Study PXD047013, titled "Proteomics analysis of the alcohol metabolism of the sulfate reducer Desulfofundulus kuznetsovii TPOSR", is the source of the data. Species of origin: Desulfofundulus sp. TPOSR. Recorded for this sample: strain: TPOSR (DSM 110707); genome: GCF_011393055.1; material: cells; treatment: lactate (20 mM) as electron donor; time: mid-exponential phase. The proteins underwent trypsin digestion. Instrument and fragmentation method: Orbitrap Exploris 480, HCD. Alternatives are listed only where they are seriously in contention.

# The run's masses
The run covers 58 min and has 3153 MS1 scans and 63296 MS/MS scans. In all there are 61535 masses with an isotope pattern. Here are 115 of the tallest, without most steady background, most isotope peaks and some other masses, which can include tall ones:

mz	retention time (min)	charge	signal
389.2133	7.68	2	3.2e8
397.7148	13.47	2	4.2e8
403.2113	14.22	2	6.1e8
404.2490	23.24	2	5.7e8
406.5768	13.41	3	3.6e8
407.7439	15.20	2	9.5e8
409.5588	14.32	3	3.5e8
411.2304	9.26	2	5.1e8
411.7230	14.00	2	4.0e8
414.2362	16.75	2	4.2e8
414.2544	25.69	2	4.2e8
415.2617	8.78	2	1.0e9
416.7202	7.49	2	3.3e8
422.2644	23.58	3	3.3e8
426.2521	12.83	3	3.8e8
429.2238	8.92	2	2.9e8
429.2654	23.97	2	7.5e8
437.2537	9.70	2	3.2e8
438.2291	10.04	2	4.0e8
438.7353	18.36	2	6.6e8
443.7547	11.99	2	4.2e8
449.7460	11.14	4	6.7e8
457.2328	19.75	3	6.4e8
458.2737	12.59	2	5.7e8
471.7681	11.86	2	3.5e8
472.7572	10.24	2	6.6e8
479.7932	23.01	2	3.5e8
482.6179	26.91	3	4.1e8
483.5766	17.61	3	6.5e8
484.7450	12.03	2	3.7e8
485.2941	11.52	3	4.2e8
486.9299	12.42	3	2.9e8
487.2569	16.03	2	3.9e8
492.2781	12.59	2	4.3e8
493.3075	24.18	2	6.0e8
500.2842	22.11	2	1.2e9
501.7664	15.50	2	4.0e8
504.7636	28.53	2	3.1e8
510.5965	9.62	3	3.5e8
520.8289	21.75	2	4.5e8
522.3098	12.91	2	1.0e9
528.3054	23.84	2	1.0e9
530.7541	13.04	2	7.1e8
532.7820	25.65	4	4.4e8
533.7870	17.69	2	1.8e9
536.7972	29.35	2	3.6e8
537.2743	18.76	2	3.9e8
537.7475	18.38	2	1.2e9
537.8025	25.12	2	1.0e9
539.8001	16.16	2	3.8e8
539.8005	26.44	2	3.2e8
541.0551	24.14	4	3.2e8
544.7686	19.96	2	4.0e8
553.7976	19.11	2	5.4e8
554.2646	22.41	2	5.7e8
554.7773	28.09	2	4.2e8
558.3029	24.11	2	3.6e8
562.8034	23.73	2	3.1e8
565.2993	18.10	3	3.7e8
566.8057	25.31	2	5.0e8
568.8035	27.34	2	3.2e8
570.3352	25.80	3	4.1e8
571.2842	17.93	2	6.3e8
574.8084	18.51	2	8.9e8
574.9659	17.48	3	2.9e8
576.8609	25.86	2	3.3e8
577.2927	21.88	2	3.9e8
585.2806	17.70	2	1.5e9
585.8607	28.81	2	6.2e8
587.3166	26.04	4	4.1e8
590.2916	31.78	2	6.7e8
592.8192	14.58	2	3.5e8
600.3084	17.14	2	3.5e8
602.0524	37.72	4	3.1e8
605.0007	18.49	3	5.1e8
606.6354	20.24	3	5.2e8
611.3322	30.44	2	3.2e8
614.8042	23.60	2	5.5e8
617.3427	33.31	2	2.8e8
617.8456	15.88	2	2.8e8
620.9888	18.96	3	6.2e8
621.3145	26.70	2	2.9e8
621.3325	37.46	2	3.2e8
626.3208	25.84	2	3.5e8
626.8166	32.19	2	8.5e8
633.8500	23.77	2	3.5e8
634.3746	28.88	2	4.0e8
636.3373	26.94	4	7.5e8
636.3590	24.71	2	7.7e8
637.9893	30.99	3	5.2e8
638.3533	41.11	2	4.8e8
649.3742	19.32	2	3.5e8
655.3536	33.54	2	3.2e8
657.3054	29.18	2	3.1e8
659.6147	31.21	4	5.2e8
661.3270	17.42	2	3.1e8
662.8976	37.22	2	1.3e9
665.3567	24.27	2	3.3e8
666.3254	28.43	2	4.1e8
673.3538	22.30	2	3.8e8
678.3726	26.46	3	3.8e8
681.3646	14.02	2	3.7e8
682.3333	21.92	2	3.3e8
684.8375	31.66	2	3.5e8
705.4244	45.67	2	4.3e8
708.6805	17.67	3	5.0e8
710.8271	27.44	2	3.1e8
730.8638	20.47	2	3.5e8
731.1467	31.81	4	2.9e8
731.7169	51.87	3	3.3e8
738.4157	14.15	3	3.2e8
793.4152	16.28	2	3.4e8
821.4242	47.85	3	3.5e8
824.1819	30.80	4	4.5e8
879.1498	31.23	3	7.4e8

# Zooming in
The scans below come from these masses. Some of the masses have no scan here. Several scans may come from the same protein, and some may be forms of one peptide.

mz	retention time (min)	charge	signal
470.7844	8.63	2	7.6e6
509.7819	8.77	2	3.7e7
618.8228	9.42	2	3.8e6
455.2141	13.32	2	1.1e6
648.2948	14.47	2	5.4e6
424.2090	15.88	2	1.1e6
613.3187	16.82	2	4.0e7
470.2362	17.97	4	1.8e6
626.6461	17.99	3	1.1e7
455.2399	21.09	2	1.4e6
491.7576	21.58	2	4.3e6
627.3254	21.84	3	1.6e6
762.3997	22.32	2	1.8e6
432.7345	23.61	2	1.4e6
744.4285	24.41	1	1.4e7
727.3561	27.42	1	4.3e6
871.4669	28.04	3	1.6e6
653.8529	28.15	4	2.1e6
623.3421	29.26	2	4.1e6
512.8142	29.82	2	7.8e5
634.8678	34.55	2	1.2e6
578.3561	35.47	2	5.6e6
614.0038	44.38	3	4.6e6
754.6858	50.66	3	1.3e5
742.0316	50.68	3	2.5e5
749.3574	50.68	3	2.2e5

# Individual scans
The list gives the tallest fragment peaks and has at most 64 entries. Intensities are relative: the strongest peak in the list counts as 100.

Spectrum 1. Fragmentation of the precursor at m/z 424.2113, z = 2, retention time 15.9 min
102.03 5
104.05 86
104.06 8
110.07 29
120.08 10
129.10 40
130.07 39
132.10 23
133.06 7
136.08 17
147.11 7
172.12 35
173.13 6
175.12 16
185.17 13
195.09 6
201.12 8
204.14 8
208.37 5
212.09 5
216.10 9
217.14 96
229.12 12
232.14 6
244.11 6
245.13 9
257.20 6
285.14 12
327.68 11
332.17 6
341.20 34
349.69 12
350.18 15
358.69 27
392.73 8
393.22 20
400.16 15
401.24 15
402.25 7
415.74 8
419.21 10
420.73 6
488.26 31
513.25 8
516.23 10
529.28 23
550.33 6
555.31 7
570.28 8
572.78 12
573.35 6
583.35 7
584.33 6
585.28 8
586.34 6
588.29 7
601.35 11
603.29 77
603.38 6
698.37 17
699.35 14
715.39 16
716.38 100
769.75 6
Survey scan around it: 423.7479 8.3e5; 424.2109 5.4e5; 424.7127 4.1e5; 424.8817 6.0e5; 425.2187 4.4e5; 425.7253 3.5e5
Ranking:
- MLDFHGK	high
Protein: Endonuclease III (nth, A0A1M6K7T0, Desulfofundulus thermosubterraneus)
Ion assignments:
m/z 104.05: M immonium
m/z 110.07: H immonium
m/z 120.08: F immonium
m/z 129.10: y1-18
m/z 147.11: y1
m/z 195.09: internal-HG
m/z 201.12: internal-LD-28
m/z 204.14: y2
m/z 217.14: a2
m/z 229.12: internal-LD
m/z 245.13: b2
m/z 285.14: internal-FH
m/z 332.17: a3
m/z 341.20: y3
m/z 349.69: y6-18^2+
m/z 350.18: y6-17^2+
m/z 358.69: y6^2+
m/z 400.16: internal-DFH
m/z 488.26: y4
m/z 513.25: internal-LDFH
m/z 585.28: y5-18
m/z 603.29: y5
m/z 698.37: y6-18
m/z 699.35: y6-17
m/z 716.38: y6

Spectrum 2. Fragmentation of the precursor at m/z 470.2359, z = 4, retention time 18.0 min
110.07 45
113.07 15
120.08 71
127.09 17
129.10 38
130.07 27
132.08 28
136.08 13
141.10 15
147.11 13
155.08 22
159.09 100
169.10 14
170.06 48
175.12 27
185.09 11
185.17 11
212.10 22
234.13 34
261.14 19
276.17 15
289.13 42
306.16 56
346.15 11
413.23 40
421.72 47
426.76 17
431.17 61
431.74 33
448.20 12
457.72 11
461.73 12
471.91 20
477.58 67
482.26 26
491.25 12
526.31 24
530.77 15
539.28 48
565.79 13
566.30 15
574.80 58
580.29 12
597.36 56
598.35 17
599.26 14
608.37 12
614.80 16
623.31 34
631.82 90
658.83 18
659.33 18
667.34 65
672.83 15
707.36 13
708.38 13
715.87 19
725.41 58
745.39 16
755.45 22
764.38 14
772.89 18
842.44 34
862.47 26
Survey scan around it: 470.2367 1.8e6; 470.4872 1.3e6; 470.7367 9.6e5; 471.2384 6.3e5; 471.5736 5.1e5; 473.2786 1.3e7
Ranking:
- WFGGPANANTHQALHTR	high
Protein: NAD(P)-dependent iron-only hydrogenase catalytic subunit (SAMN02745219_02958, A0A1M6KRP4, Desulfofundulus thermosubterraneus)
Ion assignments:
m/z 110.07: H immonium
m/z 120.08: F immonium
m/z 127.09: internal-GP-28
m/z 141.10: internal-PA-28
m/z 155.08: internal-GP
m/z 159.09: W immonium
m/z 169.10: internal-PA
m/z 175.12: y1
m/z 212.10: internal-GGP
m/z 276.17: y2
m/z 306.16: a2
m/z 413.23: y3
m/z 431.74: y7^2+
m/z 448.20: b4
m/z 477.58: y13^3+
m/z 482.26: y8^2+
m/z 526.31: y4
m/z 530.77: y9-17^2+
m/z 539.28: y9^2+
m/z 565.79: y10-18^2+
m/z 566.30: y10-18^2+ M+1
m/z 574.80: y10^2+
m/z 623.31: y11-17^2+
m/z 631.82: y11^2+
m/z 658.83: y12-17^2+
m/z 659.33: y12-17^2+ M+1
m/z 667.34: y12^2+
m/z 708.38: y6-17
m/z 715.87: y13^2+
m/z 725.41: y6
m/z 764.38: y15-17^2+
m/z 772.89: y15^2+
m/z 862.47: y7

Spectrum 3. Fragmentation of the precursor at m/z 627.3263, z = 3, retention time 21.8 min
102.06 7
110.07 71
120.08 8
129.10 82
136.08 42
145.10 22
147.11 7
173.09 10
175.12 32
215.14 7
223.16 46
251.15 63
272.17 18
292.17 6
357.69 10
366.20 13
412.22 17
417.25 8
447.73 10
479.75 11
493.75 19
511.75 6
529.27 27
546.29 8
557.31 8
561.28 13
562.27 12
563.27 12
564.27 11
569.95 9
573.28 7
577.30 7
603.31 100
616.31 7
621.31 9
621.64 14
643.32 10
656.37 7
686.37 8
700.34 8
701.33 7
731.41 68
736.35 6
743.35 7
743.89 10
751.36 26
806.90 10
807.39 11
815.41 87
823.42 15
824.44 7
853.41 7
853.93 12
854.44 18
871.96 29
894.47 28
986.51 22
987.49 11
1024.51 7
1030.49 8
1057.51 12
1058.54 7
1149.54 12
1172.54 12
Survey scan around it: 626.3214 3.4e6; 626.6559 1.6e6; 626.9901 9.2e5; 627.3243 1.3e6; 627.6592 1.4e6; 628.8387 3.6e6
Ranking:
- HLKSELDYYKGELER	high
Protein: Transcriptional regulator containing PAS, AAA-type ATPase, and DNA-binding Fis domains (SAMN02745219_03001, A0A1M6KYL2, Desulfofundulus thermosubterraneus)
Ion assignments:
m/z 102.06: E immonium
m/z 110.07: H immonium
m/z 136.08: Y immonium
m/z 175.12: y1
m/z 223.16: a2
m/z 251.15: b2
m/z 292.17: internal-YK
m/z 357.69: y6-17^2+
m/z 366.20: y6^2+
m/z 412.22: b7^2+
m/z 417.25: y3
m/z 447.73: y7^2+
m/z 493.75: b8^2+
m/z 529.27: y8^2+
m/z 546.29: y4
m/z 603.31: y5
m/z 621.31: precursor-18^3+
m/z 621.64: precursor-17^3+
m/z 643.32: y10^2+
m/z 731.41: y6
m/z 751.36: y12^2+
m/z 806.90: y13-17^2+
m/z 815.41: y13^2+
m/z 823.42: b7
m/z 853.41: b14^2+
m/z 871.96: y14^2+
m/z 894.47: y7
m/z 986.51: b8
m/z 1149.54: b9
m/z 1172.54: y9

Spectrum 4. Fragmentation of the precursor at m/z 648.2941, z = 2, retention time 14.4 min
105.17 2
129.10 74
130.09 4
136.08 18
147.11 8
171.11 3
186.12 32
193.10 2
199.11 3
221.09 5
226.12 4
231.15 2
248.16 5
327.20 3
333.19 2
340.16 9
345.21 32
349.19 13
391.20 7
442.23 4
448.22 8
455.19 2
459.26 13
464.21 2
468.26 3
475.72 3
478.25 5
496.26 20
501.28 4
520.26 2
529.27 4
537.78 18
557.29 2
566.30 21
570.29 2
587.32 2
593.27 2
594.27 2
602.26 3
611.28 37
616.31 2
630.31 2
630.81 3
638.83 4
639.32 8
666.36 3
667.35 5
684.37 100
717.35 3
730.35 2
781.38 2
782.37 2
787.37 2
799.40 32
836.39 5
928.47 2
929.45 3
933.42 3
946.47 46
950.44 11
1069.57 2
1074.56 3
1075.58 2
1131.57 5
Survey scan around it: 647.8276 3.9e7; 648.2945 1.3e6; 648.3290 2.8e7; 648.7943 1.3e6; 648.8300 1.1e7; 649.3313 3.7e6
Ranking:
- MTTNMTDPTQR	fairly high
Protein: YidC/Oxa1 family membrane protein insertase (SAMN02745219_00795, A0A1M6D253, Desulfofundulus thermosubterraneus)
Ion assignments:
m/z 501.28: y4
m/z 616.31: y5
m/z 717.35: y6
Further peaks fit a co-eluting peptide: FGKYDPQNPTK, 2+, precursor 647.83. Ions: y1 147.11, y2 248.16, b3 333.19, y3 345.21, y4 459.26, b4 496.26, y5 587.32, b5 611.28, y6 684.37, y7 799.40, b8 950.44

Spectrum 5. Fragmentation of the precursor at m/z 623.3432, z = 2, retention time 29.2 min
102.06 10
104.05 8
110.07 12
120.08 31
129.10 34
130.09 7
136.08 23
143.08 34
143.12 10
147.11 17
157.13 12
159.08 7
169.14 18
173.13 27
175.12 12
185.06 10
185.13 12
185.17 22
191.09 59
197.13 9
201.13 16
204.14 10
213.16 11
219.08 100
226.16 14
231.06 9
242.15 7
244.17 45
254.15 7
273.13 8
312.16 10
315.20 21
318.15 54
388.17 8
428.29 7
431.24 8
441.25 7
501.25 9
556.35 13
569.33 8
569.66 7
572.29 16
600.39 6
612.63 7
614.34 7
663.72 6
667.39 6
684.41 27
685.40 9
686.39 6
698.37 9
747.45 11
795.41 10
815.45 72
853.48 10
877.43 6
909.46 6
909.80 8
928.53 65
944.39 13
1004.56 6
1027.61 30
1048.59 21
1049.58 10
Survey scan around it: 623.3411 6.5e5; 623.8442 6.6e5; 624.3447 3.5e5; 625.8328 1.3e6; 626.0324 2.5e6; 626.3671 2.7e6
Ranking:
- SMVLMQQLAPK	high
Protein: YidC/Oxa1 family membrane protein insertase (SAMN02745219_00795, A0A1M6D253, Desulfofundulus thermosubterraneus)
Ion assignments:
m/z 104.05: M immonium
m/z 129.10: y1-18
m/z 130.09: y1-17
m/z 147.11: y1
m/z 157.13: internal-LA-28
m/z 185.13: internal-LA
m/z 185.17: internal-VL-28
m/z 191.09: a2
m/z 213.16: internal-VL
m/z 219.08: b2
m/z 226.16: y2-18
m/z 242.15: internal-QL
m/z 244.17: y2
m/z 315.20: y3
m/z 318.15: b3
m/z 388.17: internal-MQQ
m/z 428.29: y4
m/z 431.24: b4
m/z 441.25: internal-QQLA
m/z 501.25: internal-LMQQ
m/z 556.35: y5
m/z 614.34: precursor-18^2+
m/z 667.39: y6-17
m/z 684.41: y6
m/z 815.45: y7
m/z 928.53: y8
m/z 1027.61: y9

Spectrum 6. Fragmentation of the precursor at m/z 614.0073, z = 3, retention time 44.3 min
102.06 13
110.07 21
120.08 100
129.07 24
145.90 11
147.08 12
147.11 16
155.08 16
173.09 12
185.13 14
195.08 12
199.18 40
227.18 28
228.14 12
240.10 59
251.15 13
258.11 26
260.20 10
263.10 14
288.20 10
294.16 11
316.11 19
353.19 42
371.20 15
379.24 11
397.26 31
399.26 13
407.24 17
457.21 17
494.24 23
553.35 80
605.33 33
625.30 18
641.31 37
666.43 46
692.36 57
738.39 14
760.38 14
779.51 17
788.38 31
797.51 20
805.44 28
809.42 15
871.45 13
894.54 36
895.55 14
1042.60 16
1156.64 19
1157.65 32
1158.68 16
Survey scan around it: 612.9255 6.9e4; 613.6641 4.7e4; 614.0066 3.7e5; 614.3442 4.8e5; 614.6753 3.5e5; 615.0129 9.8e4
Ranking:
- HINEFFPGTPLLDVLK	fairly high
Protein: Transcriptional regulator containing PAS, AAA-type ATPase, and DNA-binding Fis domains (SAMN02745219_03001, A0A1M6KYL2, Desulfofundulus thermosubterraneus)
Ion assignments:
m/z 102.06: E immonium
m/z 110.07: H immonium
m/z 120.08: F immonium
m/z 147.11: y1
m/z 251.15: b2
m/z 260.20: y2
m/z 353.19: internal-PGTP
m/z 399.26: y7^2+
m/z 494.24: b4
m/z 641.31: b5
m/z 760.38: a6
m/z 779.51: y7-18
m/z 788.38: b6
m/z 797.51: y7
Further peaks fit a co-eluting peptide: IIPMEVPALAISSTEIR, 3+, precursor 614.02. Ions: b2 227.18, y5 605.33, y6 692.36, y7 805.44, y11 1157.65

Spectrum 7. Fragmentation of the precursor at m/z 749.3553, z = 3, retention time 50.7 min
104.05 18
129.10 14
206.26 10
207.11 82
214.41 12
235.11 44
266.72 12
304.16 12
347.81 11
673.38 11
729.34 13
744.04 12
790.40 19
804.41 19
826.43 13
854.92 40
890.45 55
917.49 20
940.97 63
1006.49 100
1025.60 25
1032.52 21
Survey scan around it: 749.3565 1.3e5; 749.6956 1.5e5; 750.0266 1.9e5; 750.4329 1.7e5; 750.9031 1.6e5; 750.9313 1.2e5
Ranking:
- SFMTAEQVQVADLMQQLER plus a sodium ion in place of a proton (+21.982 Da), site not determined	low
Protein: Endonuclease MutS2 (mutS2, A0A1M6F579, Desulfofundulus thermosubterraneus), if the peptide is right
Ion assignments:
m/z 104.05: M immonium
m/z 207.11: a2
m/z 235.11: b2
m/z 673.38: y5
m/z 804.41: y6
m/z 854.92: y14^2+
m/z 890.45: y15^2+
m/z 917.49: y7
m/z 940.97: y16^2+
m/z 1006.49: y17^2+
m/z 1032.52: y8

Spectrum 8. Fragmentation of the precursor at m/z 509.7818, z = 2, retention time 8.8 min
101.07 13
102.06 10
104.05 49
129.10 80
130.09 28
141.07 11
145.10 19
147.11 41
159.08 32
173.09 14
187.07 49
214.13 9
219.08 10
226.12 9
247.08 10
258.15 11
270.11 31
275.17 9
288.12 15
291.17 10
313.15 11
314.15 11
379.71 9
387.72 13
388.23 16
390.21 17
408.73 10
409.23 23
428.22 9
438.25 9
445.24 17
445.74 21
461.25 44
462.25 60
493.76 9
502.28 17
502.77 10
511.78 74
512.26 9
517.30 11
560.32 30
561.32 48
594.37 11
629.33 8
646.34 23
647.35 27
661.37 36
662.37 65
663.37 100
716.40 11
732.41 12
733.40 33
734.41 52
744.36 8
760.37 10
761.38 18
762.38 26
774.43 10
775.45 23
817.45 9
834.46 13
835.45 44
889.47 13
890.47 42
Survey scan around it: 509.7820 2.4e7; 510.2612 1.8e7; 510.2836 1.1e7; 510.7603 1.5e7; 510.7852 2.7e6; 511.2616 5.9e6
Ranking: unknown
Seems to contain ions of: GETATVANTR, 2+, precursor 510.26. Ions: b2 187.07, b3 288.12, y3 390.21, y4 461.25, y5 560.32, y6 661.37

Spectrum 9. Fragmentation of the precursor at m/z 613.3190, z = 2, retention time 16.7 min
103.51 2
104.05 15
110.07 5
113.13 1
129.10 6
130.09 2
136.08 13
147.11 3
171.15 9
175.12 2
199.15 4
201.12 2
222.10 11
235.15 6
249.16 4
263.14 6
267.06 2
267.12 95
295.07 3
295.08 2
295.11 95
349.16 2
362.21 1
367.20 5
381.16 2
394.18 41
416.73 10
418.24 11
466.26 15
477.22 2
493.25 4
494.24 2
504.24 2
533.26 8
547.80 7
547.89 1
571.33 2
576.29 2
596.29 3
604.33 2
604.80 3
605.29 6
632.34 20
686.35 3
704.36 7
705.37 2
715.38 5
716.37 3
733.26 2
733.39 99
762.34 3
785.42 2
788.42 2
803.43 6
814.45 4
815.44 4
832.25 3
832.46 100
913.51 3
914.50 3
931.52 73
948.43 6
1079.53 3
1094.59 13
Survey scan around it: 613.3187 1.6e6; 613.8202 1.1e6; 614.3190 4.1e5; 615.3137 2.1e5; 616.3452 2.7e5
Ranking:
- MYVVTVDRDK	high
Protein: Ferredoxin (GFC01_10400, A0A6N7ISX8, Desulfofundulus thermobenzoicus)
Ion assignments:
m/z 104.05: M immonium
m/z 129.10: y1-18
m/z 130.09: y1-17
m/z 136.08: Y immonium
m/z 147.11: y1
m/z 171.15: internal-VV-28
m/z 199.15: internal-VV
m/z 201.12: internal-VT
m/z 235.15: internal-YV-28
m/z 263.14: internal-YV
m/z 267.12: a2
m/z 295.11: b2
m/z 362.21: internal-YVV
m/z 367.20: y6^2+
m/z 394.18: b3
m/z 416.73: y7^2+
m/z 418.24: y3
m/z 466.26: y8^2+
m/z 493.25: b4
m/z 533.26: y4
m/z 547.80: y9^2+
m/z 576.29: b5-18
m/z 604.80: precursor-17^2+
m/z 632.34: y5
m/z 715.38: y6-18
m/z 716.37: y6-17
m/z 733.39: y6
m/z 814.45: y7-18
m/z 832.46: y7
m/z 913.51: y8-18
m/z 914.50: y8-17
m/z 931.52: y8
m/z 1079.53: b9
m/z 1094.59: y9

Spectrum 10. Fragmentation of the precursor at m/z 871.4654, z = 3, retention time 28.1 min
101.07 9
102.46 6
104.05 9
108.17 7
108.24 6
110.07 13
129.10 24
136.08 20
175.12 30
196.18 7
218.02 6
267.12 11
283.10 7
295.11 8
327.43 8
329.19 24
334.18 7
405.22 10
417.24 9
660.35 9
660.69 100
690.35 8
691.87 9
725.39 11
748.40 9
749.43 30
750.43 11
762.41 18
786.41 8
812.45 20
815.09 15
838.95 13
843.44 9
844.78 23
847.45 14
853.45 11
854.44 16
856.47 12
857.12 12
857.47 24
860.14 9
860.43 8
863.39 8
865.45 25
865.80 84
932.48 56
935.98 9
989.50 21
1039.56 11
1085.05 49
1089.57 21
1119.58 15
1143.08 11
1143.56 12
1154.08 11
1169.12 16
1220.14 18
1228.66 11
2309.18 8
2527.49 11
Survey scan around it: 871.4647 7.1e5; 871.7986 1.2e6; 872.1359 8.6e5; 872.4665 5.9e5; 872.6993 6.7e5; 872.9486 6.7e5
Ranking:
- GLYALDRAEQLHRPQDNIFVTR	fairly high
Protein: NAD(P)-dependent iron-only hydrogenase catalytic subunit (SAMN02745219_02958, A0A1M6KRP4, Desulfofundulus thermosubterraneus)
Ion assignments:
m/z 101.07: Q immonium
m/z 110.07: H immonium
m/z 136.08: Y immonium
m/z 175.12: y1
m/z 334.18: b3
m/z 691.87: y11^2+
m/z 748.40: y12^2+
m/z 749.43: y6
m/z 762.41: b13^2+
m/z 812.45: y13^2+
m/z 843.44: b8-17
m/z 865.45: precursor-18^3+
m/z 865.80: precursor-17^3+
m/z 932.48: b16^2+
m/z 989.50: b9
m/z 1089.57: y9
m/z 1119.58: b19^2+
m/z 1169.12: b20^2+
m/z 1228.66: y10-17

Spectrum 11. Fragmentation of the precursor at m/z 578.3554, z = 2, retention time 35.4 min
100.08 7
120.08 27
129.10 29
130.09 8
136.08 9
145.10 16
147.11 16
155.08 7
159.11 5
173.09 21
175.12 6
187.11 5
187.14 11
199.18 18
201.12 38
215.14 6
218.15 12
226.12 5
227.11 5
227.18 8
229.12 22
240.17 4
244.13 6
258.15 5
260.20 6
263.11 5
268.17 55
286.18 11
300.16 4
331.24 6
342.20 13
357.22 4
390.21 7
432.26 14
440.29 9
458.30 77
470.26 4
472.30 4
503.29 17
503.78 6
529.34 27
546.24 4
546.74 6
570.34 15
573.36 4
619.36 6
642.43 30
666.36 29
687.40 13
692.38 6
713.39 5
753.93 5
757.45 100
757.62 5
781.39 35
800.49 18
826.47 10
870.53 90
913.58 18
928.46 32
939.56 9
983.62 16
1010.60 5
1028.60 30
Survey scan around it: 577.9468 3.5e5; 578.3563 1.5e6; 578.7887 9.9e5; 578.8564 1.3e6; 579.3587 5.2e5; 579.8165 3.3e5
Ranking:
- ATILDLAPTLK	high
Protein: Ubiquinone/menaquinone biosynthesis C-methylase UbiE (SAMN02745219_03346, A0A1M6M6S9, Desulfofundulus thermosubterraneus)
Ion assignments:
m/z 129.10: y1-18
m/z 130.09: y1-17
m/z 145.10: a2
m/z 147.11: y1
m/z 155.08: b2-18
m/z 173.09: b2
m/z 187.14: internal-TI-28
m/z 199.18: internal-IL-28
m/z 201.12: internal-LD-28
m/z 215.14: internal-TI
m/z 227.18: internal-IL
m/z 229.12: internal-LD
m/z 260.20: y2
m/z 268.17: b3-18
m/z 286.18: b3
m/z 300.16: internal-DLA
m/z 342.20: internal-ILD
m/z 440.29: y4-18
m/z 458.30: y4
m/z 529.34: y5
m/z 642.43: y6
m/z 757.45: y7
m/z 870.53: y8
m/z 983.62: y9

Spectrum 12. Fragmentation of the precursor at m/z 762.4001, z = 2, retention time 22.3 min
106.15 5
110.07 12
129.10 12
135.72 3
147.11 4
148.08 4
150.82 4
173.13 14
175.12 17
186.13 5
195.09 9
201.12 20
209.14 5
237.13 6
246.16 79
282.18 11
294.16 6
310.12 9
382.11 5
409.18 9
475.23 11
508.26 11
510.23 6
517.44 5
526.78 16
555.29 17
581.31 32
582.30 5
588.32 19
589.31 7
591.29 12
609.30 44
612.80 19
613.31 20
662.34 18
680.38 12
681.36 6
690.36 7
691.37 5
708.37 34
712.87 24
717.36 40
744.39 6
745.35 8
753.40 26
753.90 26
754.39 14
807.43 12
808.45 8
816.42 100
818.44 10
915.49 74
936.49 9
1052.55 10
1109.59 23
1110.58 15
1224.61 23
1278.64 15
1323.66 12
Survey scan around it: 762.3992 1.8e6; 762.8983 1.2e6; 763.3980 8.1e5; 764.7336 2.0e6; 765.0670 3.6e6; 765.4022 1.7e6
Ranking:
- VTVDGHVVEINDAR	high
Protein: NAD(P)-dependent iron-only hydrogenase catalytic subunit (SAMN02745219_02958, A0A1M6KRP4, Desulfofundulus thermosubterraneus)
Ion assignments:
m/z 110.07: H immonium
m/z 173.13: a2
m/z 175.12: y1
m/z 195.09: internal-GH
m/z 201.12: b2
m/z 209.14: internal-HV-28
m/z 237.13: internal-HV
m/z 246.16: y2
m/z 282.18: b3-18
m/z 294.16: internal-GHV
m/z 310.12: internal-DGH
m/z 409.18: internal-VDGH
m/z 475.23: y4
m/z 526.78: y9^2+
m/z 555.29: y10^2+
m/z 581.31: a6
m/z 588.32: y5
m/z 591.29: b6-18
m/z 609.30: b6
m/z 612.80: y11^2+
m/z 662.34: y12^2+
m/z 680.38: a7
m/z 690.36: b7-18
m/z 708.37: b7
m/z 712.87: y13^2+
m/z 717.36: y6
m/z 753.40: precursor-18^2+
m/z 753.90: precursor-18^2+ M+1
m/z 807.43: b8
m/z 816.42: y7
m/z 915.49: y8
m/z 936.49: b9
m/z 1052.55: y9
m/z 1109.59: y10
m/z 1224.61: y11
m/z 1278.64: b12
m/z 1323.66: y12

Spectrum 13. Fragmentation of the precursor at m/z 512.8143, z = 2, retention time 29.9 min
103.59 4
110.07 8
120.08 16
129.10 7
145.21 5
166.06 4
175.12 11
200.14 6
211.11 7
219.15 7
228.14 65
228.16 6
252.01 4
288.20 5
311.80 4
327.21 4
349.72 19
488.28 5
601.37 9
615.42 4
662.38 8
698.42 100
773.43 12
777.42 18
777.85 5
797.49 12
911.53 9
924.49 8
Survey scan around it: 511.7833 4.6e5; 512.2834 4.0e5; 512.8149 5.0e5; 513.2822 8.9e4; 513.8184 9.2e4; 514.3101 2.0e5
Ranking:
- INVPLAELR	high
Protein: Endonuclease MutS2 (mutS2, A0A1M6F579, Desulfofundulus thermosubterraneus)
Ion assignments:
m/z 175.12: y1
m/z 200.14: a2
m/z 211.11: b2-17
m/z 228.14: b2
m/z 288.20: y2
m/z 327.21: b3
m/z 349.72: y6^2+
m/z 488.28: y4
m/z 601.37: y5
m/z 698.42: y6
m/z 797.49: y7
m/z 911.53: y8

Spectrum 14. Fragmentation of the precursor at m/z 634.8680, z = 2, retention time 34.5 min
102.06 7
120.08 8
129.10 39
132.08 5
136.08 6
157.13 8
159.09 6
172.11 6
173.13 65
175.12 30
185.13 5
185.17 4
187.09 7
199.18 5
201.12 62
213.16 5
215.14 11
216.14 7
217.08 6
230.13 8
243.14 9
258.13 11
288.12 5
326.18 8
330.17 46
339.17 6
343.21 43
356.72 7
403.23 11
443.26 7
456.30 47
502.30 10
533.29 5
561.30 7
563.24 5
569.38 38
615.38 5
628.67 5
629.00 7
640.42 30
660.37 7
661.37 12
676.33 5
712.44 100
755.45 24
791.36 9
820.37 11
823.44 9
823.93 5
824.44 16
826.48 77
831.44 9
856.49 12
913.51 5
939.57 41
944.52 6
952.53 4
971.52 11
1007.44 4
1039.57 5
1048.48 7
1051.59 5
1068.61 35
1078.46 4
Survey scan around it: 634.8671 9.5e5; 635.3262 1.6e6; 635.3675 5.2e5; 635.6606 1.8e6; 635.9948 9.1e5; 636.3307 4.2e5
Ranking:
- SLEINPLVLDR	high
Protein: Succinyl-CoA synthetase subunit beta (GFC01_12890, A0A6N7ISM7, Desulfofundulus thermobenzoicus)
Ion assignments:
m/z 102.06: E immonium
m/z 173.13: a2
m/z 175.12: y1
m/z 185.17: internal-LV-28
m/z 201.12: b2
m/z 213.16: internal-LV
m/z 215.14: internal-LE-28
m/z 243.14: internal-LE
m/z 330.17: b3
m/z 356.72: y6^2+
m/z 403.23: y3
m/z 443.26: b4
m/z 502.30: y4
m/z 615.38: y5
m/z 712.44: y6
m/z 826.48: y7
m/z 939.57: y8
m/z 1051.59: y9-17
m/z 1068.61: y9
Further peaks fit a co-eluting peptide: AWKFGDDIDTDAIIPAR, 3+, precursor 635.33. Ions: b2 258.13, y3 343.21, y4 456.30, b4 533.29, y5 569.38, y6 640.42, y7 755.45, b7 820.37, y8 856.49, y9 971.52, b9 1048.48

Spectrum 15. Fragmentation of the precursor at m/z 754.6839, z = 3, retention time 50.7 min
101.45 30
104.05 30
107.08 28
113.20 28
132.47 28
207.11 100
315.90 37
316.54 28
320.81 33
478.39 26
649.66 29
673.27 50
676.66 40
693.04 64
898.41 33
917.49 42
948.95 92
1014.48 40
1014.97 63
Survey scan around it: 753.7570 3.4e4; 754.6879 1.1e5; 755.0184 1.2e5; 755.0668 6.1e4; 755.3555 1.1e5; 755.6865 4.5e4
Ranking: no peptide assigned

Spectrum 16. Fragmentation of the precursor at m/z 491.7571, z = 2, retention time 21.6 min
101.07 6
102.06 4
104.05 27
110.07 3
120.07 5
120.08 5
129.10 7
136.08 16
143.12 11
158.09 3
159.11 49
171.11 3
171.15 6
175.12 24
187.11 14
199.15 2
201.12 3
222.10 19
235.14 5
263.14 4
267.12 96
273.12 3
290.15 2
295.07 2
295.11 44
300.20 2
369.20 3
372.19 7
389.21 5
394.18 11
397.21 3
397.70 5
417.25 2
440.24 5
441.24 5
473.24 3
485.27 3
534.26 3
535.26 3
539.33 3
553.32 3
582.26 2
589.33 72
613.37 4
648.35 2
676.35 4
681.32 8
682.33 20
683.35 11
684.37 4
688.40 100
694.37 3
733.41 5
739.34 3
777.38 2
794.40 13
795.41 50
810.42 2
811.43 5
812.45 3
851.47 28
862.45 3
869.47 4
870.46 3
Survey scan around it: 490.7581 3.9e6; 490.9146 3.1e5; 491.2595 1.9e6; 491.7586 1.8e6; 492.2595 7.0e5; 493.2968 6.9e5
Against scan 9, the neutral mass is about 243.12 Da lighter. Recurring here: scan 9's b2 and b3. Moved by the same mass: scan 9's y3 to 175.12 (y1 here), y4 to 290.15 (y2 here), y5 to 389.21 (y3 here), y7 to 589.33 (y5 here), y8 to 688.40 (y6 here).
Ranking:
- MYVVTVDR	fairly high
Protein: Ferredoxin (GFC01_10400, A0A6N7ISX8, Desulfofundulus thermobenzoicus)
Ion assignments:
m/z 104.05: M immonium
m/z 136.08: Y immonium
m/z 158.09: y1-17
m/z 171.15: internal-VV-28
m/z 175.12: y1
m/z 199.15: internal-VV
m/z 201.12: internal-VT
m/z 235.14: internal-YV-28
m/z 263.14: internal-YV
m/z 267.12: a2
m/z 273.12: y2-17
m/z 290.15: y2
m/z 295.11: b2
m/z 372.19: y3-17
m/z 389.21: y3
m/z 394.18: b3
m/z 473.24: y4-17
m/z 589.33: y5
m/z 688.40: y6
m/z 851.47: y7

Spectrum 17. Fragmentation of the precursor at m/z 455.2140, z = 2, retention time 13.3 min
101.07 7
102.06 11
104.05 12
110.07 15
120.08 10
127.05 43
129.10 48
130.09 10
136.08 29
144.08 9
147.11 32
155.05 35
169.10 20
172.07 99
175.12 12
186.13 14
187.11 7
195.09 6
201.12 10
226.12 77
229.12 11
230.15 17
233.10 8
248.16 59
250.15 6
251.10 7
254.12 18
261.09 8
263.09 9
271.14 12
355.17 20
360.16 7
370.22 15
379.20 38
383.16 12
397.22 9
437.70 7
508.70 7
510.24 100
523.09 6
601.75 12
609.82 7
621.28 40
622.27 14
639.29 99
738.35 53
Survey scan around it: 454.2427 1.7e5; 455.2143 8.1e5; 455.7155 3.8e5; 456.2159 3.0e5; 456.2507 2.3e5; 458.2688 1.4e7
Ranking:
- GNVEMMTK	high
Protein: Stage 0 sporulation protein A homolog (SAMN02745219_02223, A0A1M6I6U1, Desulfofundulus thermosubterraneus)
Ion assignments:
m/z 102.06: E immonium
m/z 104.05: M immonium
m/z 129.10: y1-18
m/z 130.09: y1-17
m/z 144.08: a2
m/z 147.11: y1
m/z 155.05: b2-17
m/z 172.07: b2
m/z 201.12: internal-VE-28
m/z 229.12: internal-VE
m/z 230.15: y2-18
m/z 233.10: internal-MT
m/z 248.16: y2
m/z 254.12: b3-17
m/z 261.09: internal-EM
m/z 263.09: internal-MM
m/z 271.14: b3
m/z 379.20: y3
m/z 383.16: b4-17
m/z 510.24: y4
m/z 621.28: y5-18
m/z 639.29: y5
m/z 738.35: y6

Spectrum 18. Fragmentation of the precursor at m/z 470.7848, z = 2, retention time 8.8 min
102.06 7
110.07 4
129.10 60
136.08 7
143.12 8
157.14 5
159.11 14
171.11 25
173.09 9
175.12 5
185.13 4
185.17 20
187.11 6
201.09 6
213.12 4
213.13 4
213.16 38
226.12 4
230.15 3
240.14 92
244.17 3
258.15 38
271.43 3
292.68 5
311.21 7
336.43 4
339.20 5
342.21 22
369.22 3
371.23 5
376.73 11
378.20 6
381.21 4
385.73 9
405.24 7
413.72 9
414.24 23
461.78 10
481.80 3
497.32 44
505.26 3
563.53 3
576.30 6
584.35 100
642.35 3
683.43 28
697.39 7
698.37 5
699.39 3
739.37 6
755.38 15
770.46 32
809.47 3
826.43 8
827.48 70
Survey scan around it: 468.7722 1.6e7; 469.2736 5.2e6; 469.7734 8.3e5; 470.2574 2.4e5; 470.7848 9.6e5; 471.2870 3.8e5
Ranking:
- LGSVSPRPK	high
Protein: Stage 0 sporulation protein A homolog (SAMN02745219_02223, A0A1M6I6U1, Desulfofundulus thermosubterraneus)
Ion assignments:
m/z 129.10: y1-18
m/z 143.12: a2
m/z 159.11: internal-SV-28
m/z 171.11: b2
m/z 187.11: internal-SV
m/z 230.15: a3
m/z 240.14: b3-18
m/z 244.17: y2
m/z 258.15: b3
m/z 292.68: y5^2+
m/z 339.20: b4-18
m/z 376.73: y7-18^2+
m/z 385.73: y7^2+
m/z 405.24: y8-18^2+
m/z 414.24: y8^2+
m/z 461.78: precursor-18^2+
m/z 497.32: y4
m/z 584.35: y5
m/z 683.43: y6
m/z 770.46: y7
m/z 809.47: y8-18
m/z 827.48: y8

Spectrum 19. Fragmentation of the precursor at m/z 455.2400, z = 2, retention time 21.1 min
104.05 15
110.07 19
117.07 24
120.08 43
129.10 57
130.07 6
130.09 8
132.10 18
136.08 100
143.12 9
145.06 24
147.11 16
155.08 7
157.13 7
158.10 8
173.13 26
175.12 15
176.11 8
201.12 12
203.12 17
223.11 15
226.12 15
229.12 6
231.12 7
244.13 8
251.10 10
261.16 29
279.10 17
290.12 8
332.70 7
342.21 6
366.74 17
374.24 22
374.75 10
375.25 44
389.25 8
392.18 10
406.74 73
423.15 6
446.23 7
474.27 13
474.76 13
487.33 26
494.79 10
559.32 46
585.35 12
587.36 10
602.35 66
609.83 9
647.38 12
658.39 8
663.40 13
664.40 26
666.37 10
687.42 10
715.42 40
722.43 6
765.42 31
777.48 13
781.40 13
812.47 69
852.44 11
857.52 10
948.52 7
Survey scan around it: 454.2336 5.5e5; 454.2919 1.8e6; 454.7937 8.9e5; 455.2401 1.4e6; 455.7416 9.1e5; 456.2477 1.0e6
Ranking:
- GSYDILNK	high
Protein: NAD(P)-dependent iron-only hydrogenase catalytic subunit (SAMN02745219_02958, A0A1M6KRP4, Desulfofundulus thermosubterraneus)
Ion assignments:
m/z 117.07: a2
m/z 129.10: y1-18
m/z 130.09: y1-17
m/z 136.08: Y immonium
m/z 145.06: b2
m/z 147.11: y1
m/z 244.13: y2-17
m/z 261.16: y2
m/z 290.12: b3-18
m/z 374.24: y3
m/z 392.18: internal-YDI
m/z 423.15: b4
m/z 446.23: precursor-18^2+
m/z 487.33: y4
m/z 602.35: y5
m/z 765.42: y6
m/z 852.44: y7

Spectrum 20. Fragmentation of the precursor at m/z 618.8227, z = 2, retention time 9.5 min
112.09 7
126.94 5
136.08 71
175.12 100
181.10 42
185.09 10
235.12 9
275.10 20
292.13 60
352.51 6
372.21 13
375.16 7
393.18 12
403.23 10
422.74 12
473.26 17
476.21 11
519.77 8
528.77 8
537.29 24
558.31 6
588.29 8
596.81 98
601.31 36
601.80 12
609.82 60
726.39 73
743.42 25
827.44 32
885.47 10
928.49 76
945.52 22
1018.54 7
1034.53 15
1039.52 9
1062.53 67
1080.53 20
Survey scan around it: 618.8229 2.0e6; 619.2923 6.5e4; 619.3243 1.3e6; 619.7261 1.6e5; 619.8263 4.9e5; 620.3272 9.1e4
Ranking:
- YQTTPSRVER	high
Protein: Stage 0 sporulation protein A homolog (SAMN02745219_02223, A0A1M6I6U1, Desulfofundulus thermosubterraneus)
Ion assignments:
m/z 112.09: R-17 immonium
m/z 136.08: Y immonium
m/z 175.12: y1
m/z 185.09: internal-PS
m/z 275.10: b2-17
m/z 292.13: b2
m/z 372.21: y6^2+
m/z 375.16: b3-18
m/z 393.18: b3
m/z 403.23: y3
m/z 422.74: y7^2+
m/z 473.26: y8^2+
m/z 528.77: y9-17^2+
m/z 537.29: y9^2+
m/z 609.82: precursor-18^2+
m/z 726.39: y6-17
m/z 743.42: y6
m/z 827.44: y7-17
m/z 928.49: y8-17
m/z 945.52: y8
m/z 1034.53: a9
m/z 1062.53: b9

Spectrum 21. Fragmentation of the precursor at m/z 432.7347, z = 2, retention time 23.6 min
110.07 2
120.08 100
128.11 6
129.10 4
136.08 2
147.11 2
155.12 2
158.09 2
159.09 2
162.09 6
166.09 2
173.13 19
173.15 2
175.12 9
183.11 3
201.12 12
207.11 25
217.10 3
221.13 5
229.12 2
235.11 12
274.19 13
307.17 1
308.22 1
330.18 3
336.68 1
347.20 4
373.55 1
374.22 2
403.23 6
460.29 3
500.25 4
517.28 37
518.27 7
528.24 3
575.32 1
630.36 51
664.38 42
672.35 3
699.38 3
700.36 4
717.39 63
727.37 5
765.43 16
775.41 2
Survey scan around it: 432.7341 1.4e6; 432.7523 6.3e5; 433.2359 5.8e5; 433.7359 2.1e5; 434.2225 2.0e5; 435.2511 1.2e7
Ranking:
- FSLNEVR	high
Protein: NADH-quinone oxidoreductase subunit NuoE (nuoE, A0A6N7ILH6, Desulfofundulus thermobenzoicus)
Ion assignments:
m/z 120.08: F immonium
m/z 158.09: y1-17
m/z 175.12: y1
m/z 207.11: a2
m/z 217.10: b2-18
m/z 229.12: internal-EV
m/z 235.11: b2
m/z 274.19: y2
m/z 307.17: y5-17^2+
m/z 330.18: b3-18
m/z 403.23: y3
m/z 500.25: y4-17
m/z 630.36: y5
m/z 699.38: y6-18
m/z 700.36: y6-17
m/z 717.39: y6
Further peaks fit a co-eluting peptide: VTFGLATR, 2+, precursor 432.75. Ions: b2 201.12, y3 347.20, y4 460.29, y6 664.38, y7 765.43

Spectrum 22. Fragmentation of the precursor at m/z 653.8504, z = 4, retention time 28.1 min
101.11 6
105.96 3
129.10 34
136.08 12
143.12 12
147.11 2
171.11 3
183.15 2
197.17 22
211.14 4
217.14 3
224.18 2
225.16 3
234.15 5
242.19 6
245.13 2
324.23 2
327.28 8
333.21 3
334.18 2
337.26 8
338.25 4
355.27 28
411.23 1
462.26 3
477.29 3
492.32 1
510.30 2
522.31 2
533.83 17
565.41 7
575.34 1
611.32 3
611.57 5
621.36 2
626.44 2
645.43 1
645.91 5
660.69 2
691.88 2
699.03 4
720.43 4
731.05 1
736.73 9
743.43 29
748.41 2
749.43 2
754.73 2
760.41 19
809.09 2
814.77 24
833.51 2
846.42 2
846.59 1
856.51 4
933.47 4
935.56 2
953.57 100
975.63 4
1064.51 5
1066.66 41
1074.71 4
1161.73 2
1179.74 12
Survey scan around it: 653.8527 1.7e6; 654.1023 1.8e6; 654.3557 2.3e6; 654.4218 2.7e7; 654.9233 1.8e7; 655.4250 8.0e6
The same neutral mass as scan 10, in a different charge state and at about the same time. Shared peaks include scan 10's b3, y6, y11^2+ and y12^2+.
Ranking:
- GLYALDRAEQLHRPQDNIFVTR	fairly high
Protein: NAD(P)-dependent iron-only hydrogenase catalytic subunit (SAMN02745219_02958, A0A1M6KRP4, Desulfofundulus thermosubterraneus)
Ion assignments:
m/z 136.08: Y immonium
m/z 143.12: a2
m/z 171.11: b2
m/z 334.18: b3
m/z 522.31: y4
m/z 611.32: y20^4+
m/z 611.57: y20^4+ M+1
m/z 660.69: y16^3+
m/z 691.88: y11^2+
m/z 699.03: y17^3+
m/z 736.73: y18^3+
m/z 748.41: y12^2+
m/z 749.43: y6
m/z 760.41: y19^3+
m/z 814.77: y20^3+
Further peaks fit a co-eluting peptide: KILPIPAIEVSK, 2+, precursor 654.42. Ions: y1 147.11, y2 234.15, b2 242.19, y3 333.21, b3 355.27, y4 462.26, b5 565.41, y5 575.34, y7 743.43, y8 856.51, y9 953.57, b9 975.63, y10 1066.66, b11 1161.73, y11 1179.74

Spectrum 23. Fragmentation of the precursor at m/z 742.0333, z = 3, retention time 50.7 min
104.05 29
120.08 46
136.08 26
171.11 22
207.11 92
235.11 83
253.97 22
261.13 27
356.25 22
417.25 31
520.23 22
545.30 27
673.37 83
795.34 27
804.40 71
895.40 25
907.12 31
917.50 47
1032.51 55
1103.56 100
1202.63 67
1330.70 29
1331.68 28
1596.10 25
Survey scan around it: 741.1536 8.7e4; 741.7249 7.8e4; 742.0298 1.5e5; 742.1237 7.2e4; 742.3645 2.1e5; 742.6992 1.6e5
Ranking:
- SFMTAEQVQVADLMQQLER	high
Protein: Endonuclease MutS2 (mutS2, A0A1M6F579, Desulfofundulus thermosubterraneus)
Ion assignments:
m/z 104.05: M immonium
m/z 120.08: F immonium
m/z 207.11: a2
m/z 235.11: b2
m/z 417.25: y3
m/z 520.23: b5-18
m/z 545.30: y4
m/z 673.37: y5
m/z 795.34: b7
m/z 804.40: y6
m/z 917.50: y7
m/z 1032.51: y8
m/z 1103.56: y9
m/z 1202.63: y10
m/z 1330.70: y11

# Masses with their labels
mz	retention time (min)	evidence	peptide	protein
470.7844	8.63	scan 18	LGSVSPRPK	Stage 0 sporulation protein A homolog (A0A1M6I6U1)
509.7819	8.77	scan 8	unknown	-
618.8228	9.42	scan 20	YQTTPSRVER	Stage 0 sporulation protein A homolog (A0A1M6I6U1)
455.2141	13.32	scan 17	GNVEMMTK	Stage 0 sporulation protein A homolog (A0A1M6I6U1)
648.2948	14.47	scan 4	MTTNMTDPTQR	YidC/Oxa1 family membrane protein insertase (A0A1M6D253)
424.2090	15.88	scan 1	MLDFHGK	nth
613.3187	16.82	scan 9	MYVVTVDRDK	Ferredoxin (A0A6N7ISX8)
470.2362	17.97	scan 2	WFGGPANANTHQALHTR	NAD(P)-dependent iron-only hydrogenase catalytic subunit (A0A1M6KRP4)
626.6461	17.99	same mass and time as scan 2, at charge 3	WFGGPANANTHQALHTR	NAD(P)-dependent iron-only hydrogenase catalytic subunit (A0A1M6KRP4)
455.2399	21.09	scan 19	GSYDILNK	NAD(P)-dependent iron-only hydrogenase catalytic subunit (A0A1M6KRP4)
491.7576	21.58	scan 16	MYVVTVDR	Ferredoxin (A0A6N7ISX8)
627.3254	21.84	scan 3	HLKSELDYYKGELER	Transcriptional regulator containing PAS, AAA-type ATPase, and DNA-binding Fis domains (A0A1M6KYL2)
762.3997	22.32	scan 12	VTVDGHVVEINDAR	NAD(P)-dependent iron-only hydrogenase catalytic subunit (A0A1M6KRP4)
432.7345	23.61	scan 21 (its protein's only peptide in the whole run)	FSLNEVR	nuoE (rests on one peptide)
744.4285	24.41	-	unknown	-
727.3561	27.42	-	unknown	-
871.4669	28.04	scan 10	GLYALDRAEQLHRPQDNIFVTR	NAD(P)-dependent iron-only hydrogenase catalytic subunit (A0A1M6KRP4)
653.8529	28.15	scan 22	GLYALDRAEQLHRPQDNIFVTR	NAD(P)-dependent iron-only hydrogenase catalytic subunit (A0A1M6KRP4)
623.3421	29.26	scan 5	SMVLMQQLAPK	YidC/Oxa1 family membrane protein insertase (A0A1M6D253)
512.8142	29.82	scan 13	INVPLAELR	mutS2
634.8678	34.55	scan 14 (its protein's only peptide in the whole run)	SLEINPLVLDR	Succinyl-CoA synthetase subunit beta (A0A6N7ISM7) (rests on one peptide)
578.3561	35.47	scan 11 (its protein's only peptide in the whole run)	ATILDLAPTLK	Ubiquinone/menaquinone biosynthesis C-methylase UbiE (A0A1M6M6S9) (rests on one peptide)
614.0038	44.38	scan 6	HINEFFPGTPLLDVLK	Transcriptional regulator containing PAS, AAA-type ATPase, and DNA-binding Fis domains (A0A1M6KYL2)
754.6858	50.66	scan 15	unknown	-
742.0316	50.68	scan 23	SFMTAEQVQVADLMQQLER	mutS2
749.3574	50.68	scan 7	SFMTAEQVQVADLMQQLER, carrying a sodium ion in place of a proton (+21.982 Da) at an undetermined site (only a guess)	mutS2, if the peptide is right

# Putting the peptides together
- Scans 2, 10, 12, 19 and 22: 4 peptides of NAD(P)-dependent iron-only hydrogenase catalytic subunit (SAMN02745219_02958, A0A1M6KRP4, Desulfofundulus thermosubterraneus). These scans cover residues 10-23, 528-549, 554-570 and 607-614 of its 678 residues.
- Scans 3 and 6: 2 peptides of Transcriptional regulator containing PAS, AAA-type ATPase, and DNA-binding Fis domains (SAMN02745219_03001, A0A1M6KYL2, Desulfofundulus thermosubterraneus). These scans cover residues 57-72 and 249-263 of its 584 residues.
- Scans 4 and 5: 2 peptides of YidC/Oxa1 family membrane protein insertase (SAMN02745219_00795, A0A1M6D253, Desulfofundulus thermosubterraneus). These scans cover residues 53-63 and 158-168 of its 228 residues.
- Scans 9 and 16: 2 peptides of Ferredoxin (GFC01_10400, A0A6N7ISX8, Desulfofundulus thermobenzoicus). These scans cover residues 1-10 of its 61 residues.
- Scans 13 and 23: 2 peptides of Endonuclease MutS2 (mutS2, A0A1M6F579, Desulfofundulus thermosubterraneus). These scans cover residues 564-582 and 731-739 of its 843 residues. Scan 7 may belong here too.
- Scans 17, 18 and 20: 3 peptides of Stage 0 sporulation protein A homolog (SAMN02745219_02223, A0A1M6I6U1, Desulfofundulus thermosubterraneus). These scans cover residues 73-81, 192-201 and 214-221 of its 254 residues.